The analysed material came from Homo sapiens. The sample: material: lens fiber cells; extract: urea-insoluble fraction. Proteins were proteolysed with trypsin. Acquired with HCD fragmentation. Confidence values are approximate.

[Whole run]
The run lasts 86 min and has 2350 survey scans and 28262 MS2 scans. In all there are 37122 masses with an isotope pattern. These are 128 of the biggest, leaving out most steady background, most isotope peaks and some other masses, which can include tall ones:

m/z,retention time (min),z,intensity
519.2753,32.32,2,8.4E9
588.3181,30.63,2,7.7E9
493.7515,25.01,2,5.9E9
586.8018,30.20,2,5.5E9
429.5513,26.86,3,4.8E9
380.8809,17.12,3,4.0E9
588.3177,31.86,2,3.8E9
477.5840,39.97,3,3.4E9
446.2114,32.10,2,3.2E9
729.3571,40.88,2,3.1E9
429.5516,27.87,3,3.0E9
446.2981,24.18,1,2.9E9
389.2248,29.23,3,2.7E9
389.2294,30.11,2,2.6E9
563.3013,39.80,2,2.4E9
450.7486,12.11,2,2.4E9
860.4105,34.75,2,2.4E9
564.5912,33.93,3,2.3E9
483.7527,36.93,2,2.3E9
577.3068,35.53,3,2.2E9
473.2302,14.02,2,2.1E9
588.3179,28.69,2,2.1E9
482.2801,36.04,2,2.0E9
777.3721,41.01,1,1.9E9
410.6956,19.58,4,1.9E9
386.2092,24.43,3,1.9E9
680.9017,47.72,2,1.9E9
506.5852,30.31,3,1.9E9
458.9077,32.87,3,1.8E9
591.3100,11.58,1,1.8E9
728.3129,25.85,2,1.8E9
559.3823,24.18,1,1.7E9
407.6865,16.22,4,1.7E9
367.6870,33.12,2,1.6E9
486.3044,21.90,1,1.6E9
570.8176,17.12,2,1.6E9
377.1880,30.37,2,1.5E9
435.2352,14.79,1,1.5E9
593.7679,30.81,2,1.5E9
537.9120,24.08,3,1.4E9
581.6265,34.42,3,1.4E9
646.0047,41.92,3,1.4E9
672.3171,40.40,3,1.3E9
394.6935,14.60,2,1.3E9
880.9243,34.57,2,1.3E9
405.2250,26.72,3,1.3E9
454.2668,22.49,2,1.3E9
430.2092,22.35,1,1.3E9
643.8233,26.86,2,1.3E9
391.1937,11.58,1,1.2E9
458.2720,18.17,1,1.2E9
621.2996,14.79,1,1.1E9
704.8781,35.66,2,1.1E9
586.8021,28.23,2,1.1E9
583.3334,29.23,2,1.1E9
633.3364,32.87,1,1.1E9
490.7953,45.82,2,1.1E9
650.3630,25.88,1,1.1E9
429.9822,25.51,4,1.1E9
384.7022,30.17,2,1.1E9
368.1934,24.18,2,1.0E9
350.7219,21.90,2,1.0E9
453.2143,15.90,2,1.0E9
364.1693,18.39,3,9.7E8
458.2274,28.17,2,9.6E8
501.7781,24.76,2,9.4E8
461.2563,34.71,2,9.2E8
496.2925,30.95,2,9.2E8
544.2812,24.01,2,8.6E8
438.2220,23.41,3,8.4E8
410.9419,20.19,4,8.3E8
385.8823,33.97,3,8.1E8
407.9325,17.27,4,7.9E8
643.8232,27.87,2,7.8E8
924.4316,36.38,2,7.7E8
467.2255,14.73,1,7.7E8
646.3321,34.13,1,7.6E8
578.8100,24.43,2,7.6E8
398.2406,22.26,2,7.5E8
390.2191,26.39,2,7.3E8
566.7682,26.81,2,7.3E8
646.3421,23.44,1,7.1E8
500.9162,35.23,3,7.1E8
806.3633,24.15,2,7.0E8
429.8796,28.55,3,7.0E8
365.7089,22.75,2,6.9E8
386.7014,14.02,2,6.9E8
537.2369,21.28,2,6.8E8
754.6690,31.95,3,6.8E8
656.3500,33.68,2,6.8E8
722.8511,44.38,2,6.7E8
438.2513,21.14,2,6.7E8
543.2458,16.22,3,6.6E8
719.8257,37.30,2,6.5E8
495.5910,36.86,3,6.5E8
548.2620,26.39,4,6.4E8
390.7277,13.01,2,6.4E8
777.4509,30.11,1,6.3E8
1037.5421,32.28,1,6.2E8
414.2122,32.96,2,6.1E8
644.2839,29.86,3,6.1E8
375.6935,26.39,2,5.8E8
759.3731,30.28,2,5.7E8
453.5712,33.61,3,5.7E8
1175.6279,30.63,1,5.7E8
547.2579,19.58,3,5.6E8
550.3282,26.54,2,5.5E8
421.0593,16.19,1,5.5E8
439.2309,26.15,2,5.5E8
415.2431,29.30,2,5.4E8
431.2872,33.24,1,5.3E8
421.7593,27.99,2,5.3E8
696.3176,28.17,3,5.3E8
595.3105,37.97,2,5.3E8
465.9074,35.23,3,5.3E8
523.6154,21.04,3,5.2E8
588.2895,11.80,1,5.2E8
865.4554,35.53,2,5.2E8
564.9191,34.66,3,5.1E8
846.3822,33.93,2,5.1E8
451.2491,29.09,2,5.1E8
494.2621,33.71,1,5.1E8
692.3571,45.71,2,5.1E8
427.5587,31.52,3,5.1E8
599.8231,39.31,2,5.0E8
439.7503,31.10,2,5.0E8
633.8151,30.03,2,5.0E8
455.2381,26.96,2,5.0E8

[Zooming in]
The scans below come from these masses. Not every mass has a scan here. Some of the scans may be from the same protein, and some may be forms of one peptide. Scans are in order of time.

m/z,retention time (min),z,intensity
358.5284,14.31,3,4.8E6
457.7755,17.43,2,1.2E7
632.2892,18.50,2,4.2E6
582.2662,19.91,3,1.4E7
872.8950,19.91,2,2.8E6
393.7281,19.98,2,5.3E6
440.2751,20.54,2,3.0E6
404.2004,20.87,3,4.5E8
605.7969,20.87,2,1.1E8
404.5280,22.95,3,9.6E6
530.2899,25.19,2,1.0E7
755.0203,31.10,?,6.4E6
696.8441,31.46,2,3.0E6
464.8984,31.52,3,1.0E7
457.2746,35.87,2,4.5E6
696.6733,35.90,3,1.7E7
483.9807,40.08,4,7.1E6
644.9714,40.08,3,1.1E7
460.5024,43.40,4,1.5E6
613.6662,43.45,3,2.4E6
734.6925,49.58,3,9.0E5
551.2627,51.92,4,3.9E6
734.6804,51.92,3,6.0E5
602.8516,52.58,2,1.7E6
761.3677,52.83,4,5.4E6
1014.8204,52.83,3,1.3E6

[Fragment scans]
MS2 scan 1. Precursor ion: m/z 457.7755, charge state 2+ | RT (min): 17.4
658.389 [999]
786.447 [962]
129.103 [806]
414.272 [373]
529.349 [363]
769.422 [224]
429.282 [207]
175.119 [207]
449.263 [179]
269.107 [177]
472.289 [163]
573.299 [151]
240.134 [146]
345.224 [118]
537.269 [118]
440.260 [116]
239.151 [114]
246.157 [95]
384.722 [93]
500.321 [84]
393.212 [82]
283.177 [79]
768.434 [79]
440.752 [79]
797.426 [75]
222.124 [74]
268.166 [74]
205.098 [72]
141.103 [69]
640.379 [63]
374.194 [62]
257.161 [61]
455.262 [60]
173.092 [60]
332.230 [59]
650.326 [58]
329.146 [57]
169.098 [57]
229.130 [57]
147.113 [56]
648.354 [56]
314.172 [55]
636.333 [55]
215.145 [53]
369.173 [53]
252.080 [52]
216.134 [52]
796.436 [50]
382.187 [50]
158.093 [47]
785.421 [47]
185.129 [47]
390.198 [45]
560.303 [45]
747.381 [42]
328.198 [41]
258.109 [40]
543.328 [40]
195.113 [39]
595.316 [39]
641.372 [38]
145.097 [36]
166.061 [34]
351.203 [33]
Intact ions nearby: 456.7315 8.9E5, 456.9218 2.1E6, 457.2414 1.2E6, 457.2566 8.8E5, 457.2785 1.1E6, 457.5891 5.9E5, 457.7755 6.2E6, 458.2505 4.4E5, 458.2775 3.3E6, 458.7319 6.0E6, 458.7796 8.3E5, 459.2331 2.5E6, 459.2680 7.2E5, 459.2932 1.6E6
Sequences that fit:
#1 KQEALVAR (prob. 99%)
Source protein: Spectrin alpha chain, non-erythrocytic 1 (SPTAN1, Q13813)
Identified fragments: 158.09 (y1-NH3); 175.12 (y1); 185.13 (int(AL)); 229.13 (y2-NH3); 239.15 (b2-H2O); 240.13 (b2-NH3); 246.16 (y2); 257.16 (b2); 258.11 (int(QE)); 314.17 (int(EAL)); 328.20 (y3-NH3); 329.15 (int(QEA)); 345.22 (y3); 369.17 (b3-NH3); 384.72 (y7-H2O^2+); 449.26 (parent-NH3^2+); 529.35 (y5); 640.38 (y6-H2O); 658.39 (y6); 768.43 (y7-H2O); 769.42 (y7-NH3); 786.45 (y7)

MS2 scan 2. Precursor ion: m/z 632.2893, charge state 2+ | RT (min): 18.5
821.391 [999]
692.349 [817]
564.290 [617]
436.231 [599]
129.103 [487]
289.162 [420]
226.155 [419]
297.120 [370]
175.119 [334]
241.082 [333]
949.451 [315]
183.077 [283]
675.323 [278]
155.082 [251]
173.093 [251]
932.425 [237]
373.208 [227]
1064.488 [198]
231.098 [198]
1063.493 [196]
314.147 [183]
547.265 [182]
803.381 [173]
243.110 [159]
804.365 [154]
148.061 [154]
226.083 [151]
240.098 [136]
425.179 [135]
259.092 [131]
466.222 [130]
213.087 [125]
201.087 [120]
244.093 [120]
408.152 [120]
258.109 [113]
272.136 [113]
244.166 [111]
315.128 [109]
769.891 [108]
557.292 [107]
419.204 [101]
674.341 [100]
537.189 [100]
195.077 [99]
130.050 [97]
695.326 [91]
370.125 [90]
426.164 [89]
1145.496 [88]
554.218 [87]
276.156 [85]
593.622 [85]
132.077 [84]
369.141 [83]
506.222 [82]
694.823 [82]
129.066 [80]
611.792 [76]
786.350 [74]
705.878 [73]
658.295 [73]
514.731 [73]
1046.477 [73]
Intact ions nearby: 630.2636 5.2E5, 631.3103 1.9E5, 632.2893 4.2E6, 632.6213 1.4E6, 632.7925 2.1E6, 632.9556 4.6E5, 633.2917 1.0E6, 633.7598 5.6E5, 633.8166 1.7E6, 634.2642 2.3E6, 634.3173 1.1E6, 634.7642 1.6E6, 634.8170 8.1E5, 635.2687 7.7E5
Sequences that fit:
#1 EANQQ(deam)QQFNR (prob. 99%)
Source protein: Spectrin alpha chain, non-erythrocytic 1 (SPTAN1, Q13813)
Identified fragments: 173.09 (a2); 175.12 (y1); 183.08 (b2-H2O); 201.09 (b2); 243.11 (int(NQ)); 258.11 (int(QQ(deam))); 272.14 (y2-NH3); 289.16 (y2); 297.12 (b3-H2O); 314.15 (int(ANQ)); 315.13 (b3); 419.20 (y3-NH3); 425.18 (b4-H2O); 426.16 (b4-NH3); 436.23 (y3); 547.27 (y4-NH3); 554.22 (b5-H2O); 564.29 (y4); 675.32 (y5-NH3); 692.35 (y5); 804.37 (y6-NH3); 821.39 (y6); 932.43 (y7-NH3); 949.45 (y7); 1063.49 (y8); 1064.49 (y8 iso1)

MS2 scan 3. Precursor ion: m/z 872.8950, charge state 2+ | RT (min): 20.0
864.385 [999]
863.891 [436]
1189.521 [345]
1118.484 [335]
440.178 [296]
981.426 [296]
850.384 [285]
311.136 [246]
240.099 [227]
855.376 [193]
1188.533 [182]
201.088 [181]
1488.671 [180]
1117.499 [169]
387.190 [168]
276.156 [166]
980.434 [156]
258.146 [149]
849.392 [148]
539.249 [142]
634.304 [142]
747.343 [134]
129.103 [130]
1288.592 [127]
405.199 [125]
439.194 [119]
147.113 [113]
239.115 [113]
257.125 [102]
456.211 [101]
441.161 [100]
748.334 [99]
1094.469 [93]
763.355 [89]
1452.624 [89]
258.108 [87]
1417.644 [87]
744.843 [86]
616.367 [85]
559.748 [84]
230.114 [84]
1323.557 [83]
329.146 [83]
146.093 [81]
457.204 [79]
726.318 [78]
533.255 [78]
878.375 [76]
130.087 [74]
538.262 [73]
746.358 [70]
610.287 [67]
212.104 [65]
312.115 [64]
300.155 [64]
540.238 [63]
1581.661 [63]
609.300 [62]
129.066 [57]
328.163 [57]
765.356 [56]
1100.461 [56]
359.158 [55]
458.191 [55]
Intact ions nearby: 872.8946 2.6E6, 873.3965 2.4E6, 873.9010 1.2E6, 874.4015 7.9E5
Sequences that fit:
#1 QQAEVAHMSQ(deam)TQEEK (prob. 98%)
Source protein: Phakinin (BFSP2, Q13515)
Identified fragments: 129.10 (y1-H2O); 130.09 (y1-NH3); 147.11 (y1); 201.09 (int(AE)); 212.10 (int(TQ-H2O)); 230.11 (int(TQ)); 239.12 (b2-H2O); 240.10 (b2-NH3); 257.13 (b2); 258.11 (int(QE)); 258.15 (y2-H2O); 276.16 (y2); 300.16 (int(AEV)); 311.14 (b3-NH3); 328.16 (b3); 329.15 (int(QAE)); 359.16 (int(Q(deam)TQ)); 387.19 (y3-H2O); 405.20 (y3); 439.19 (b4-H2O); 440.18 (b4-NH3); 457.20 (b4); 533.26 (y4); 538.26 (b5-H2O); 539.25 (b5-NH3); 559.75 (y9^2+); 609.30 (b6-H2O); 610.29 (b6-NH3); 634.30 (y5); 726.32 (b13-H2O^2+); 744.84 (y13^2+); 746.36 (b7-H2O); 747.34 (b7-NH3); 763.36 (y6); 850.38 (y7); 863.89 (parent-H2O^2+); 864.39 (parent-NH3^2+); 878.38 (b8-NH3); 981.43 (y8); 1094.47 (b10-NH3); 1100.46 (y9-H2O); 1118.48 (y9); 1189.52 (y10); 1288.59 (y11); 1323.56 (b12-NH3); 1417.64 (y12); 1452.62 (b13-NH3); 1488.67 (y13); 1581.66 (b14-NH3)

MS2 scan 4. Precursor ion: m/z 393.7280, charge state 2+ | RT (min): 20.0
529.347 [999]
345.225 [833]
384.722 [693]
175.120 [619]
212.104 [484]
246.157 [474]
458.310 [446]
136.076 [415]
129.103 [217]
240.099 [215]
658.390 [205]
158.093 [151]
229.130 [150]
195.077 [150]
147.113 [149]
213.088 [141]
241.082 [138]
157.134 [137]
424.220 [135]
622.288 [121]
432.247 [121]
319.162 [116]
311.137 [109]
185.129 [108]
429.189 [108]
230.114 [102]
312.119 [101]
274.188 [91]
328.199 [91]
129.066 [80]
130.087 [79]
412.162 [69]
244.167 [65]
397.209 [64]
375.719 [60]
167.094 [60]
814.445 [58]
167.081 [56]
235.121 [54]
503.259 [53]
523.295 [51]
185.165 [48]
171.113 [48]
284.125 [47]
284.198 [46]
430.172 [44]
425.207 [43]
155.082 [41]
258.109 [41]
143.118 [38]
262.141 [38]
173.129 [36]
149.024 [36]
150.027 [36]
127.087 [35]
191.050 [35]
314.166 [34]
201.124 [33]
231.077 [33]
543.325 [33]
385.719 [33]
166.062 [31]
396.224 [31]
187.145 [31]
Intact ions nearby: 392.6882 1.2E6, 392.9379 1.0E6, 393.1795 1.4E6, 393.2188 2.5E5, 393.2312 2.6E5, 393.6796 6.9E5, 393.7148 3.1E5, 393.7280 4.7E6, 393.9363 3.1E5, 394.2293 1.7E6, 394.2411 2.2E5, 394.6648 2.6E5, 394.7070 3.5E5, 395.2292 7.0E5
Compared with scan 1, this peptide measures about 128.10 Da lighter. The peaks in common include scan 1's y1, y2, y3, y5 and y6.
Sequences that fit:
#1 QEALVAR (prob. 99%)
Source protein: Spectrin alpha chain, non-erythrocytic 1 (SPTAN1, Q13813)
Identified fragments: 143.12 (int(VA-CO)); 157.13 (int(AL-CO)); 158.09 (y1-NH3); 171.11 (int(VA)); 175.12 (y1); 185.13 (int(AL)); 229.13 (y2-NH3); 230.11 (a2); 240.10 (b2-H2O); 241.08 (b2-NH3); 246.16 (y2); 258.11 (b2); 284.20 (int(ALV)); 311.14 (b3-H2O); 312.12 (b3-NH3); 328.20 (y3-NH3); 345.23 (y3); 384.72 (parent-H2O^2+); 424.22 (b4-H2O); 425.21 (b4-NH3); 458.31 (y4); 529.35 (y5); 658.39 (y6)

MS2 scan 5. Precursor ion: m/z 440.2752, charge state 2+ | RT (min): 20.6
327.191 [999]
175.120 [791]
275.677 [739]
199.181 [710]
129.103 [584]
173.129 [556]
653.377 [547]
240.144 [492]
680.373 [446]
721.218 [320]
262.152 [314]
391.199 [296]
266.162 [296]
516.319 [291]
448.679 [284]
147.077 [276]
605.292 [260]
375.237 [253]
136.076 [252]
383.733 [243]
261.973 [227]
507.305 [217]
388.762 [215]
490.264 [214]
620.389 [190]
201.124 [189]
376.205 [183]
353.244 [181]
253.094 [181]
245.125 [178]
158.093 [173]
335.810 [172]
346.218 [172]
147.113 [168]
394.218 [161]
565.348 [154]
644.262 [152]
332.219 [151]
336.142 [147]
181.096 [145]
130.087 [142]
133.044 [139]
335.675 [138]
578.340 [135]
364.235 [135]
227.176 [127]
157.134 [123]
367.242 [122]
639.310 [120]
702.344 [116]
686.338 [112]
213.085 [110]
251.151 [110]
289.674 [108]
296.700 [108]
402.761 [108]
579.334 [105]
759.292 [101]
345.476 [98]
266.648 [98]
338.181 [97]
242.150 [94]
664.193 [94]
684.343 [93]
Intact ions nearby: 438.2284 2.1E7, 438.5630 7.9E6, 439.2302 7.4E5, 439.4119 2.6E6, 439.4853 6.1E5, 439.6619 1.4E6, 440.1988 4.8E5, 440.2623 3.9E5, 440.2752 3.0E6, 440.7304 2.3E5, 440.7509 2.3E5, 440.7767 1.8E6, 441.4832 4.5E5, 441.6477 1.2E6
Sequences that fit:
#1 LLHKQLAG (prob. 99%)
Source protein: Phakinin (BFSP2, Q13515)
Identified fragments: 147.08 (y2); 199.18 (a2); 227.18 (b2); 242.15 (y3-H2O); 327.19 (y6^2+); 364.24 (b3); 367.24 (b6^2+); 383.73 (y7^2+); 394.22 (int(HKQ)); 402.76 (b7^2+); 507.31 (int(LHKQ)); 516.32 (y5); 620.39 (b5); 653.38 (y6)

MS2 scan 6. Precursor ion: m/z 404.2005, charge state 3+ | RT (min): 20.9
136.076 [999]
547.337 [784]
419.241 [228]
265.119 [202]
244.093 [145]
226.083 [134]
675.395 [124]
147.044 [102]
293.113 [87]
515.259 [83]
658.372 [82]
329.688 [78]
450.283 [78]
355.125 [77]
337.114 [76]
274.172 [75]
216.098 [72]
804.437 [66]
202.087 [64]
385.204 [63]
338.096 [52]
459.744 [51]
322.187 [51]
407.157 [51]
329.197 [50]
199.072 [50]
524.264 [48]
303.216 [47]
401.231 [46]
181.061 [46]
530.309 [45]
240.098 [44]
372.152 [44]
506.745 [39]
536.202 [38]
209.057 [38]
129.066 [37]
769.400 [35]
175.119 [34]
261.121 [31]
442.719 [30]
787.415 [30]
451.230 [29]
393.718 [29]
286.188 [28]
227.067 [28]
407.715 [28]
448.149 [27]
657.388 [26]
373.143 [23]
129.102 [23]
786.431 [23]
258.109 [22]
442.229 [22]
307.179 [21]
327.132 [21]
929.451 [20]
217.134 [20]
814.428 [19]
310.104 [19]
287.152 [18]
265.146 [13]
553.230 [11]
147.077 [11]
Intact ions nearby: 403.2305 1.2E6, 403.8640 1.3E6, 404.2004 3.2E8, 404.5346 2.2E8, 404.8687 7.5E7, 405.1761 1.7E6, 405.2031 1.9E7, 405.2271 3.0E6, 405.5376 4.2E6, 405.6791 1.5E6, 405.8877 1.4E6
Sequences that fit:
#1 YENEQPFRK (prob. 99%)
Source protein: Phakinin (BFSP2, Q13515)
Identified fragments: 129.10 (y1-H2O); 136.08 (Y immonium); 216.10 (int(EN-CO)); 217.13 (y3-NH3^2+); 226.08 (int(EN-H2O)); 240.10 (int(EQ-H2O)); 244.09 (int(EN)); 258.11 (int(EQ)); 265.12 (a2); 274.17 (y4^2+); 286.19 (y2-NH3); 293.11 (b2); 303.22 (y2); 329.69 (y5-NH3^2+); 372.15 (int(NEQ)); 393.72 (y6-H2O^2+); 401.23 (int(PFR)); 407.16 (b3); 450.28 (y3); 451.23 (y7-NH3^2+); 459.74 (y7^2+); 515.26 (y8-H2O^2+); 524.26 (y8^2+); 530.31 (y4-NH3); 536.20 (b4); 547.34 (y4); 658.37 (y5-NH3); 675.40 (y5); 786.43 (y6-H2O); 787.42 (y6-NH3); 804.44 (y6)

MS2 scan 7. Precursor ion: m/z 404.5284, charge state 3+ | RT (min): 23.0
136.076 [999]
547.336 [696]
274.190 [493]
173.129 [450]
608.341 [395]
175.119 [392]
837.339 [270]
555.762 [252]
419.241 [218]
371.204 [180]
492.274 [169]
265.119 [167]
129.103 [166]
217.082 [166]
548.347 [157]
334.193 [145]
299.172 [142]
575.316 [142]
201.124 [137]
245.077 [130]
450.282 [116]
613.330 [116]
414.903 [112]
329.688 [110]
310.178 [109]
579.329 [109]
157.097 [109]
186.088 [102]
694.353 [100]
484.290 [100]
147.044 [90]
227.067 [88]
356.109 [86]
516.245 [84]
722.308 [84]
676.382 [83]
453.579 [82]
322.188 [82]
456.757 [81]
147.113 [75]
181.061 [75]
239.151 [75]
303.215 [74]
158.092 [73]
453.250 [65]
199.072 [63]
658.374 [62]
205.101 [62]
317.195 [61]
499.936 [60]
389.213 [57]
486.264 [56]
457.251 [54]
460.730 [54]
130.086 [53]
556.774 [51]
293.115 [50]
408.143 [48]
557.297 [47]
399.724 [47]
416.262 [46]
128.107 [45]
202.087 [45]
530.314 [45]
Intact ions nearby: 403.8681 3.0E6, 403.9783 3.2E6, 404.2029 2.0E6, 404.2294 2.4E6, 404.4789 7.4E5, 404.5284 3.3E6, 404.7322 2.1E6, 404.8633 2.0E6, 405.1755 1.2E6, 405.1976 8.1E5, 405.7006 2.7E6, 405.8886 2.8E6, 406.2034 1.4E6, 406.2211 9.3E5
Relative to scan 6, this peptide measures about 0.98 Da heavier. Recurring here: scan 6's b2, y2, y3 and y4. Moved by the same mass: scan 6's y5 to 676.38.
Sequences that fit:
#1 YENEQ(deam)PFRK (prob. 55%)
#2 YEN(deam)EQPFRK (prob. 40%)
Same sequence; the site is what is uncertain.
Source protein: Phakinin (BFSP2, Q13515)
Identified fragments (first sequence): 129.10 (y1-H2O); 130.09 (y1-NH3); 136.08 (Y immonium); 147.11 (y1); 265.12 (a2); 293.12 (b2); 303.22 (y2); 450.28 (y3); 516.25 (y8-NH3^2+); 530.31 (y4-NH3); 547.34 (y4); 676.38 (y5)

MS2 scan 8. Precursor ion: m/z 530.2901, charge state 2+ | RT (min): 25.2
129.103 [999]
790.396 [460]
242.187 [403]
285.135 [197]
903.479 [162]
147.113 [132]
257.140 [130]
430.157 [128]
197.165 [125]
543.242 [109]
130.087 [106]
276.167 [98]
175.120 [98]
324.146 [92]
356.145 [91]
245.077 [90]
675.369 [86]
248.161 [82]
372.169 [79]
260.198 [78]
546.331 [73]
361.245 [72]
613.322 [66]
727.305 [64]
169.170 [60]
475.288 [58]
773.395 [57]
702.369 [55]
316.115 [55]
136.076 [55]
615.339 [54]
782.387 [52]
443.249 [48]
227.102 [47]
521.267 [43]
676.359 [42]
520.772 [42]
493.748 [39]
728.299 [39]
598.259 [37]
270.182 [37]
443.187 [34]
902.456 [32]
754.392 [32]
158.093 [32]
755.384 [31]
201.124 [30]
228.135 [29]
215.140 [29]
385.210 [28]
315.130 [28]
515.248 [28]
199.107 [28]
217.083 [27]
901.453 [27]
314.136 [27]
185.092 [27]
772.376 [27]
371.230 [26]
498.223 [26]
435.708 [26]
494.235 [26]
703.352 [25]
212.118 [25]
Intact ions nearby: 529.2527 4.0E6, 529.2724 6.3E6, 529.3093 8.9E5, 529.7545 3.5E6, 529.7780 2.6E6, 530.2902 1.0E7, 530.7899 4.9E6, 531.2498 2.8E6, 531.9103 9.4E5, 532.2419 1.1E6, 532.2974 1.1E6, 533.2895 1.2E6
Sequences that fit:
#1 (cam)-VIDEANLTK (prob. 85%)
#2 something unlisted (prob. 15%)
Source protein: Phakinin (BFSP2, Q13515)
Identified fragments: 129.10 (a1); 130.09 (y1-NH3); 147.11 (y1); 215.14 (int(LT)); 217.08 (int(DE-CO)); 228.14 (int(NL)); 242.19 (a2); 245.08 (int(DE)); 248.16 (y2); 270.18 (b2); 315.13 (int(EAN)); 316.12 (int(DEA)); 361.25 (y3); 385.21 (b3); 430.16 (int(DEAN)); 475.29 (y4); 546.33 (y5); 675.37 (y6); 790.40 (y7); 903.48 (y8)

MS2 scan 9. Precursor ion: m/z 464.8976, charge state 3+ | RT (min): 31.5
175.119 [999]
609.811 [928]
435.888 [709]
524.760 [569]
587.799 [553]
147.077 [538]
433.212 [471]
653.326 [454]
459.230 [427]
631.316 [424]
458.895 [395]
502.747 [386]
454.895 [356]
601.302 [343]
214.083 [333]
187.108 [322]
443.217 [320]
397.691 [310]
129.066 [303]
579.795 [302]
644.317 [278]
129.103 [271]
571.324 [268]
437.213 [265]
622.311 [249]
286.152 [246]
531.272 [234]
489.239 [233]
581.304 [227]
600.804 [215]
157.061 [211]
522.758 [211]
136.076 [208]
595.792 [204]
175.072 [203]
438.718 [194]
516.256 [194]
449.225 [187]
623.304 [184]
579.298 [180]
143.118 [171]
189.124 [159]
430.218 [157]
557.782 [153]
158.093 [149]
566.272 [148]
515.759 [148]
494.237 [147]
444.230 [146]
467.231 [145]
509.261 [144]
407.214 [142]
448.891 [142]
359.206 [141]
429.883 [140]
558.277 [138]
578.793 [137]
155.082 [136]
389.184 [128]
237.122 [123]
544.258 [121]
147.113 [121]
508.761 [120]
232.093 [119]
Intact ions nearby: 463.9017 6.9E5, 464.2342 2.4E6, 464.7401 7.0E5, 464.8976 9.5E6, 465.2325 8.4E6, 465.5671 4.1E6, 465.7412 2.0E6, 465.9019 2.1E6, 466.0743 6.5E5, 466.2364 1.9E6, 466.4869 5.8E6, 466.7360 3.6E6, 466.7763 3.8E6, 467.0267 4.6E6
Sequences that fit:
#1 SSGLATVPAPGLER and a calcium ion in place of two protons (+37.947 Da), position not fixed by the fragments (prob. 90%)
Source protein: Phakinin (BFSP2, Q13515)
Identified fragments: 147.08 (a2); 155.08 (int(PG)); 157.06 (b2-H2O); 158.09 (y1-NH3); 175.07 (b2); 175.12 (y1); 214.08 (b3-H2O); 232.09 (b3); 389.18 (y7^2+); 435.89 (y13^3+); 438.72 (y8^2+); 458.90 (parent-H2O^3+); 459.23 (parent-NH3^3+); 489.24 (y9^2+); 515.76 (y10-H2O^2+); 524.76 (y10^2+); 581.30 (y11^2+); 600.80 (y12-H2O^2+); 601.30 (y12-NH3^2+); 609.81 (y12^2+); 644.32 (y13-H2O^2+); 653.33 (y13^2+)

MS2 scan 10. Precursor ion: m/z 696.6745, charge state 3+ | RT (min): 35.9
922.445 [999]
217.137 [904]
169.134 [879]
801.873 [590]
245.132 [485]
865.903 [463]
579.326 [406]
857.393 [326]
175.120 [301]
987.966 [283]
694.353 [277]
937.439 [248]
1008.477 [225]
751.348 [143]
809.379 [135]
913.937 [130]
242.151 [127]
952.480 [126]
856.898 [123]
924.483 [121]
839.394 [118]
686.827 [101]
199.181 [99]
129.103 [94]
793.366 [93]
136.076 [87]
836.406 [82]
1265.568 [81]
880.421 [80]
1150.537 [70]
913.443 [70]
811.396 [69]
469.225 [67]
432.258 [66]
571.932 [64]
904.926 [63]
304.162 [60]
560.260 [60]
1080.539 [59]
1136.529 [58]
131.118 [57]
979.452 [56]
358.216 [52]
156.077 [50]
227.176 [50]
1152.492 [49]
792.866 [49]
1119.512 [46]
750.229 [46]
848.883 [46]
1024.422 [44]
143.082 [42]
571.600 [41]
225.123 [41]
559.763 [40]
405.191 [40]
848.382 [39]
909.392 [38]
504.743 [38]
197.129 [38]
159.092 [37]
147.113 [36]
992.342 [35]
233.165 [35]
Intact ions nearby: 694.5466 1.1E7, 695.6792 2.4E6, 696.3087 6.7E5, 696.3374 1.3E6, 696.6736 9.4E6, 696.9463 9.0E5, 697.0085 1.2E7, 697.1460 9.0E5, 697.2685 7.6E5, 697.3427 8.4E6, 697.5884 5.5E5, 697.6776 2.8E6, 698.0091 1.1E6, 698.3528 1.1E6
Sequences that fit:
#1 LMLQTETIQAGADDFKER plus a sodium ion in place of a proton (+21.982 Da), site not determined (prob. 90%)
Source protein: Phakinin (BFSP2, Q13515)
Identified fragments: 175.12 (y1); 217.14 (a2); 242.15 (int(LQ)); 245.13 (b2); 304.16 (y2); 358.22 (b3); 405.19 (y6^2+); 432.26 (y3); 469.23 (y8^2+); 504.74 (y9^2+); 559.76 (y10-H2O^2+); 560.26 (y10-NH3^2+); 579.33 (y4); 694.35 (y5); 751.35 (y13^2+); 792.87 (y14-H2O^2+); 793.37 (y14-NH3^2+); 801.87 (y14^2+); 809.38 (y6); 811.40 (a7); 839.39 (b7); 856.90 (y15-H2O^2+); 857.39 (y15-NH3^2+); 865.90 (y15^2+); 880.42 (y7); 913.44 (y16-H2O^2+); 913.94 (y16-NH3^2+); 922.45 (y16^2+); 924.48 (a8); 937.44 (y8); 952.48 (b8); 979.45 (y17-NH3^2+); 987.97 (y17^2+); 1008.48 (y9); 1080.54 (b9); 1119.51 (y10-NH3); 1136.53 (y10)

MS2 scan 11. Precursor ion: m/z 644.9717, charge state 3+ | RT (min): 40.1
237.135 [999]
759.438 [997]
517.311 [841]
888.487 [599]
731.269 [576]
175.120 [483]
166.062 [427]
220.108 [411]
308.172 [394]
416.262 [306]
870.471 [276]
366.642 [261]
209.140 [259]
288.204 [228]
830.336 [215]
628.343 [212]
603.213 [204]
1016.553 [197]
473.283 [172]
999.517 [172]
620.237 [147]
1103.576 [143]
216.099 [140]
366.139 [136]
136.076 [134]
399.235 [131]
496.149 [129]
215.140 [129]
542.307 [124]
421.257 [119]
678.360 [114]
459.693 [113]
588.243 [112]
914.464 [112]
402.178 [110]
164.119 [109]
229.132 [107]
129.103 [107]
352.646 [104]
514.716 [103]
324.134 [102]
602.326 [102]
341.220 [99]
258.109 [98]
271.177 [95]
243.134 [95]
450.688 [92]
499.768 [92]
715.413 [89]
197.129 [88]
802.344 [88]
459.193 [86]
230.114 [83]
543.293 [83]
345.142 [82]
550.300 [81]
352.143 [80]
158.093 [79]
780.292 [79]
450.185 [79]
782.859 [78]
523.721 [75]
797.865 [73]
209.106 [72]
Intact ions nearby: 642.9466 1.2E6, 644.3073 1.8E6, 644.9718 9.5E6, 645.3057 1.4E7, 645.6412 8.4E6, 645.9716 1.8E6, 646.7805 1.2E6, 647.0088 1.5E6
Sequences that fit:
#1 VHALEQVSQELETQLR with an iron(III) ion in place of three protons (+52.911 Da); the site is not settled (prob. 90%)
Source protein: Phakinin (BFSP2, Q13515)
Identified fragments: 158.09 (y1-NH3); 175.12 (y1); 209.14 (a2); 215.14 (int(EL-CO)); 216.10 (int(SQ)); 230.11 (int(TQ)); 237.14 (b2); 243.13 (int(EL)); 258.11 (int(QE)); 271.18 (y2-NH3); 288.20 (y2); 308.17 (b3); 345.14 (int(SQE)); 366.14 (b6^2+); 399.24 (y3-NH3); 416.26 (y3); 421.26 (b4); 450.19 (b8-H2O^2+); 459.19 (b8^2+); 499.77 (y8-H2O^2+); 517.31 (y4); 603.21 (b5); 628.34 (y5-H2O); 731.27 (b6); 759.44 (y6); 802.34 (a7); 830.34 (b7); 870.47 (y7-H2O); 888.49 (y7); 999.52 (y8-NH3); 1103.58 (y9)

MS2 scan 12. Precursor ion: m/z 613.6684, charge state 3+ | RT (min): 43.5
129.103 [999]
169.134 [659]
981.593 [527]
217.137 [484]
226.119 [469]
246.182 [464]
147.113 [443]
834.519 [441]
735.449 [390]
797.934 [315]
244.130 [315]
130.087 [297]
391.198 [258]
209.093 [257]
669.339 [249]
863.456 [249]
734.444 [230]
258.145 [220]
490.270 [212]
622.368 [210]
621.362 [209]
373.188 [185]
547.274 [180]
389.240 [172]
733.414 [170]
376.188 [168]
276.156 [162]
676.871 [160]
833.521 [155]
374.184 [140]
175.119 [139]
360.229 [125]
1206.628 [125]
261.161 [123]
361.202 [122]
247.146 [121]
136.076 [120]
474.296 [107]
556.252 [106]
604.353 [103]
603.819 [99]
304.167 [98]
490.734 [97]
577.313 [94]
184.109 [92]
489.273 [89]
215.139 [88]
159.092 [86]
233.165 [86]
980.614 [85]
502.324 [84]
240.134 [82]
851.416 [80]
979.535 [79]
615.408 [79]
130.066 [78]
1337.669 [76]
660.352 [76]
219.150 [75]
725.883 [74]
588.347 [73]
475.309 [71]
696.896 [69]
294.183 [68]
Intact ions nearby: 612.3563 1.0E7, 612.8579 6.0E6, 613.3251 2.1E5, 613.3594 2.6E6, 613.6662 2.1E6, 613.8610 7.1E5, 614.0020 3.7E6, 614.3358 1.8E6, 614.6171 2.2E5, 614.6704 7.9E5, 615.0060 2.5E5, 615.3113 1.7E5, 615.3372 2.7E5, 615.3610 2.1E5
Sequences that fit:
#1 LMELHRQ(deam)WELLLEK (prob. 90%)
Source protein: Spectrin alpha chain, non-erythrocytic 1 (SPTAN1, Q13813)
Identified fragments: 129.10 (y1-H2O); 130.07 (y2-NH3^2+); 130.09 (y1-NH3); 147.11 (y1); 159.09 (W immonium); 217.14 (a2); 258.15 (y2-H2O); 276.16 (y2); 389.24 (y3); 502.32 (y4); 615.41 (y5); 669.34 (b10^2+); 676.87 (y10^2+); 725.88 (b11^2+); 733.41 (y11^2+); 797.93 (y12^2+); 863.46 (y13^2+); 1337.67 (b10)

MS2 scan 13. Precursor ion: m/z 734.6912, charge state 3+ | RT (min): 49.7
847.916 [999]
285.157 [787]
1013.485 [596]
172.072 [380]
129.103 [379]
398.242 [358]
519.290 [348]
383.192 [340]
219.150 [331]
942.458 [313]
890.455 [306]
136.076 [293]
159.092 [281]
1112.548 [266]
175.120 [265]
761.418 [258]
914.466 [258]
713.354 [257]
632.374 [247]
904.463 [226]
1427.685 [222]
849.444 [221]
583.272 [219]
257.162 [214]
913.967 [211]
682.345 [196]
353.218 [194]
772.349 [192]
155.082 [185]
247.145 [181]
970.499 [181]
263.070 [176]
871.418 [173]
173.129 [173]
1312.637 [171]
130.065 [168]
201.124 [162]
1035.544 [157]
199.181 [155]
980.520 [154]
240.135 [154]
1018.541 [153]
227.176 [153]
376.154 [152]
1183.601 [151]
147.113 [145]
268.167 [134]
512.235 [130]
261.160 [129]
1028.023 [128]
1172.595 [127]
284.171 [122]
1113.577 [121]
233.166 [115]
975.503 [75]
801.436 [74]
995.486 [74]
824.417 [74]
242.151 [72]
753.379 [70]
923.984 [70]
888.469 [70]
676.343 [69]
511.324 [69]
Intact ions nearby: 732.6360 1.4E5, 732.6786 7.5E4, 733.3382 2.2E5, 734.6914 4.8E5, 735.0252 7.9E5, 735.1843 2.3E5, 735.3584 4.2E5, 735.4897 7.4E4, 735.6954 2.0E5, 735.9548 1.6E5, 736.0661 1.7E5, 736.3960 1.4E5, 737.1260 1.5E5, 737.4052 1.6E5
Sequences that fit:
#1 M(ox)DLESQIESLKEELGSLSR + a sodium ion in place of a proton (+21.982 Da) (site open) (prob. 90%)
Source protein: Phakinin (BFSP2, Q13515)
Identified fragments: 175.12 (y1); 263.07 (b2); 376.15 (b3); 519.29 (y5); 632.37 (y6); 676.34 (y12-H2O^2+); 761.42 (y7); 849.44 (y15^2+); 890.46 (y8); 913.97 (y16^2+); 914.47 (y16^2+ iso1); 970.50 (y17^2+); 1018.54 (y9); 1028.02 (y18^2+)

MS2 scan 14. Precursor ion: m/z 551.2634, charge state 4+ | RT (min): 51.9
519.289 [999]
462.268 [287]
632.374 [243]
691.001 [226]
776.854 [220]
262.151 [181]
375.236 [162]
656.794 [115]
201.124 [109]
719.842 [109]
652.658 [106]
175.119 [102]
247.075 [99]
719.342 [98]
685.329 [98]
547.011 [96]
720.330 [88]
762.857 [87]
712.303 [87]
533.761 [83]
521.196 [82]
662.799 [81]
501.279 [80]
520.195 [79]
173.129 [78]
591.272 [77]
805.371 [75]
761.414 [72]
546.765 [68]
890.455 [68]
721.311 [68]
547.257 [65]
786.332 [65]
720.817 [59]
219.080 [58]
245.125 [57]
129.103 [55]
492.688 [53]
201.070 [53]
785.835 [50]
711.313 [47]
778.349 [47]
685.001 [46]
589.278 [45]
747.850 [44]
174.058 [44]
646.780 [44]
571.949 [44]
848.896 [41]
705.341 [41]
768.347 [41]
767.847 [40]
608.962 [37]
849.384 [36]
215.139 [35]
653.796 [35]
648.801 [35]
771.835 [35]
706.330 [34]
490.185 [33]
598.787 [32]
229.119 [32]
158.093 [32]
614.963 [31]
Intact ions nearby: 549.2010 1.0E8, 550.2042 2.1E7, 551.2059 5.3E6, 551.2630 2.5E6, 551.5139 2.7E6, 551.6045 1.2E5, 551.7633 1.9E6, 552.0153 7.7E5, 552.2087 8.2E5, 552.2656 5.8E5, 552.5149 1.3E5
The same neutral mass as scan 13, in a different charge state, but 2 min later. A modification may sit on another residue here, which would move the fragments between the two sites. Shared peaks include that scan's y1, y5, y6, y7 and y8.
Sequences that fit:
#1 MDLESQIESLKEELGSLSR, carrying a calcium ion in place of two protons (+37.947 Da) at an undetermined site (prob. 90%)
Source protein: Phakinin (BFSP2, Q13515)
Identified fragments: 158.09 (y1-NH3); 173.13 (int(SL-CO)); 175.12 (y1); 201.12 (int(SL)); 219.08 (a2); 229.12 (int(DL)); 245.13 (y2-NH3); 247.08 (b2); 262.15 (y2); 375.24 (y3); 462.27 (y4); 501.28 (y5-H2O); 519.29 (y5); 546.77 (parent-H2O^4+); 547.01 (parent-NH3^4+); 614.96 (y16^3+); 632.37 (y6); 652.66 (y17^3+); 656.79 (b11^2+); 691.00 (y18^3+); 712.30 (b12-H2O^2+); 721.31 (b12^2+); 761.41 (y7); 785.84 (b13^2+); 786.33 (b13^2+ iso1); 890.46 (y8)

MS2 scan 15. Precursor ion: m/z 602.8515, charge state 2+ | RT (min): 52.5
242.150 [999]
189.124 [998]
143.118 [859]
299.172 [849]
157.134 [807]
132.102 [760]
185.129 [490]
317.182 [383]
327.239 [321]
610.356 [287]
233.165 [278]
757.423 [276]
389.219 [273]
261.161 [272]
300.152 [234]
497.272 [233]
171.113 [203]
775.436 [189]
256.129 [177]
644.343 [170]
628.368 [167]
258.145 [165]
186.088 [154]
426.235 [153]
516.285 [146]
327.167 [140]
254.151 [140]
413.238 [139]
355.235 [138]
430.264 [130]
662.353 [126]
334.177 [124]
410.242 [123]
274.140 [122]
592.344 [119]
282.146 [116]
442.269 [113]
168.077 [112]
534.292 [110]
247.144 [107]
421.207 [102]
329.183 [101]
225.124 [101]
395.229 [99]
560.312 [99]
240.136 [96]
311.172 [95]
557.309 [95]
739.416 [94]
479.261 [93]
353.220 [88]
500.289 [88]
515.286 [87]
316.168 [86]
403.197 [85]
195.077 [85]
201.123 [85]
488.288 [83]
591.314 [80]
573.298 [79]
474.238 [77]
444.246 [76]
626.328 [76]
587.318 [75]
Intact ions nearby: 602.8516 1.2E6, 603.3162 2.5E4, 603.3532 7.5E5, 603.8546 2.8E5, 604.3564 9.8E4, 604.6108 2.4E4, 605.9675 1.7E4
Sequences that fit:
#1 ALGISSVFLQGL (prob. 99%)
Source protein: Phakinin (BFSP2, Q13515)
Identified fragments: 132.10 (y1); 157.13 (a2); 171.11 (y2-H2O); 185.13 (b2); 186.09 (int(QG)); 189.12 (y2); 201.12 (int(IS)); 233.17 (int(FL-CO)); 240.14 (int(GIS-H2O)); 242.15 (b3); 247.14 (int(VF)); 256.13 (int(SSV-H2O)); 258.15 (int(GIS)); 261.16 (int(FL)); 274.14 (int(SSV)); 299.17 (y3-H2O); 300.15 (y3-NH3); 316.17 (int(SVF-H2O)); 317.18 (y3); 327.24 (a4); 334.18 (int(SVF)); 355.24 (b4); 389.22 (int(FLQ)); 413.24 (y4-NH3); 421.21 (int(SSVF)); 430.26 (y4); 442.27 (b5); 488.29 (int(VFLQ)); 560.31 (y5-NH3); 610.36 (b7-H2O); 628.37 (b7); 757.42 (b8-H2O); 775.44 (b8)

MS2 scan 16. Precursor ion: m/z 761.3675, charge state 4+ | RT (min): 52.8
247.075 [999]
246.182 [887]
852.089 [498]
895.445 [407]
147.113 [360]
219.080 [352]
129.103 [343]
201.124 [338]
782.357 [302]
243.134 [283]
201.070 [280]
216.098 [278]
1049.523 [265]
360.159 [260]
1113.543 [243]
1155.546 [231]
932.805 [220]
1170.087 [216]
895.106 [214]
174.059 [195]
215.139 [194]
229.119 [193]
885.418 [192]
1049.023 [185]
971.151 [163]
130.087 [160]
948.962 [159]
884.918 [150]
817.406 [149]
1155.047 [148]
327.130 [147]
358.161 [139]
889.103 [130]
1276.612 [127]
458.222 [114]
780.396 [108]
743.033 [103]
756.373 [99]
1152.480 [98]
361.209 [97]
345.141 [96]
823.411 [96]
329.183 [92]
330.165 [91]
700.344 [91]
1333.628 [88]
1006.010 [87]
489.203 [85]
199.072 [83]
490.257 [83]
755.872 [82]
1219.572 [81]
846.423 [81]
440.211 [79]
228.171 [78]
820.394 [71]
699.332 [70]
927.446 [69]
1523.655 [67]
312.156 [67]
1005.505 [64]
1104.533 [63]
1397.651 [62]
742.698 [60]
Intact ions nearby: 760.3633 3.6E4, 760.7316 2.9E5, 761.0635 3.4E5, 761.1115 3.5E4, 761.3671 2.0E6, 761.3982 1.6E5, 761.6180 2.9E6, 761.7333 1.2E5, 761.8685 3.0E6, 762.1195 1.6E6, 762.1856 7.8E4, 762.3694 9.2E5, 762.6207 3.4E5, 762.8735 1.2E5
Relative to scan 14, this peptide measures about 840.42 Da heavier. The peaks in common include that scan's b2. Shifted by that mass, divided by the ion's charge: scan 14's y16^3+ to 895.11 (y23^3+ here), y17^3+ to 932.81 (y24^3+ here), y18^3+ to 971.15 (y25^3+ here).
Sequences that fit:
#1 MDLESQIESLKEELGSLSRN(deam)YEEDVK (prob. 95%)
Source protein: Phakinin (BFSP2, Q13515)
Identified fragments: 129.10 (y1-H2O); 130.09 (y1-NH3); 147.11 (y1); 201.12 (int(SL)); 215.14 (int(LE-CO)); 216.10 (int(SQ)); 219.08 (a2); 228.17 (y2-H2O); 229.12 (int(DL)); 243.13 (int(LE)); 246.18 (y2); 247.08 (b2); 312.16 (int(LES-H2O)); 327.13 (int(ESQ-H2O)); 329.18 (int(SQI)); 330.17 (int(LES)); 345.14 (int(ESQ)); 358.16 (int(DLE)); 360.16 (b3); 361.21 (y3); 458.22 (int(LESQ)); 489.20 (b4); 490.26 (y4); 699.33 (y12^2+); 742.70 (y19^3+); 743.03 (y19^3+ iso1); 755.87 (y13^2+); 756.37 (y13^2+ iso1); 780.40 (y20^3+); 782.36 (y6); 820.39 (y14^2+); 823.41 (b14^2+); 852.09 (y22^3+); 884.92 (y15^2+); 885.42 (y15^2+ iso1); 895.11 (y23^3+); 895.45 (y23^3+ iso1); 932.81 (y24^3+); 948.96 (y16^2+); 971.15 (y25^3+); 1005.51 (y17^2+); 1006.01 (y17^2+ iso1); 1049.02 (y18^2+); 1049.52 (y18^2+ iso1); 1104.53 (y19-H2O^2+); 1113.54 (y19^2+); 1170.09 (y20^2+); 1333.63 (y23-NH3^2+); 1397.65 (y12)

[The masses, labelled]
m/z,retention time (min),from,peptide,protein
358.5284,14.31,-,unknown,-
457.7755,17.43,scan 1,KQEALVAR,SPTAN1
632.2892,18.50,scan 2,EANQQ(deam)QQFNR,SPTAN1
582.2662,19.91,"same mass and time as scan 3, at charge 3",QQAEVAHMSQ(deam)TQEEK,BFSP2
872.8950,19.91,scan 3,QQAEVAHMSQ(deam)TQEEK,BFSP2
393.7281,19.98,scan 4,QEALVAR,SPTAN1
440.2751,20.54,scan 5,LLHKQLAG,BFSP2
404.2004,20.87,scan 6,YENEQPFRK,BFSP2
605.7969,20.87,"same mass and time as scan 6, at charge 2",YENEQPFRK,BFSP2
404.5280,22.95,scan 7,YENEQ(deam)PFRK (site uncertain),BFSP2
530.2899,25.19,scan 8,(cam)-VIDEANLTK,BFSP2
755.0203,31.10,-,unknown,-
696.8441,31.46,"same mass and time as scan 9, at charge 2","SSGLATVPAPGLER, carrying a calcium ion in place of two protons (+37.947 Da) at an undetermined site",BFSP2
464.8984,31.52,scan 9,SSGLATVPAPGLER with a calcium ion in place of two protons (+37.947 Da) (unlocalised),BFSP2
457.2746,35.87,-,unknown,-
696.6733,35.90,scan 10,"LMLQTETIQAGADDFKER, carrying a sodium ion in place of a proton (+21.982 Da) at an undetermined site",BFSP2
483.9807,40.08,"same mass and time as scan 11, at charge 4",VHALEQVSQELETQLR with an iron(III) ion in place of three protons (+52.911 Da); the site is not settled,BFSP2
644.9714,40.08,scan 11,"VHALEQVSQELETQLR plus an iron(III) ion in place of three protons (+52.911 Da), site not determined",BFSP2
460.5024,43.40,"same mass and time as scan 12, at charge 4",LMELHRQ(deam)WELLLEK,SPTAN1
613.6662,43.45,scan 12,LMELHRQ(deam)WELLLEK,SPTAN1
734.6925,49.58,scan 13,"M(ox)DLESQIESLKEELGSLSR and a sodium ion in place of a proton (+21.982 Da), position not fixed by the fragments",BFSP2
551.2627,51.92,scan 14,"MDLESQIESLKEELGSLSR and a calcium ion in place of two protons (+37.947 Da), position not fixed by the fragments",BFSP2
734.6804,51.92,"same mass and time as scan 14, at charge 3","MDLESQIESLKEELGSLSR, carrying a calcium ion in place of two protons (+37.947 Da) at an undetermined site",BFSP2
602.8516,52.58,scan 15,ALGISSVFLQGL,BFSP2
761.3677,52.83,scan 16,MDLESQIESLKEELGSLSRN(deam)YEEDVK,BFSP2
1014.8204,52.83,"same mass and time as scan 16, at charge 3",MDLESQIESLKEELGSLSRN(deam)YEEDVK,BFSP2

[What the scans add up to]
- Scans 1, 2, 4 and 12: 4 peptides of Spectrin alpha chain, non-erythrocytic 1 (SPTAN1, Q13813). These scans cover residues 124-137, 676-685 and 758-765 of its 2472 residues.
- Scans 3, 5, 6, 7, 8, 9, 10, 11, 13, 14, 15 and 16: 10 peptides of Phakinin (BFSP2, Q13515). These scans cover residues 77-88, 90-103, 122-137, 174-200, 212-254 and 298-312 of its 415 residues.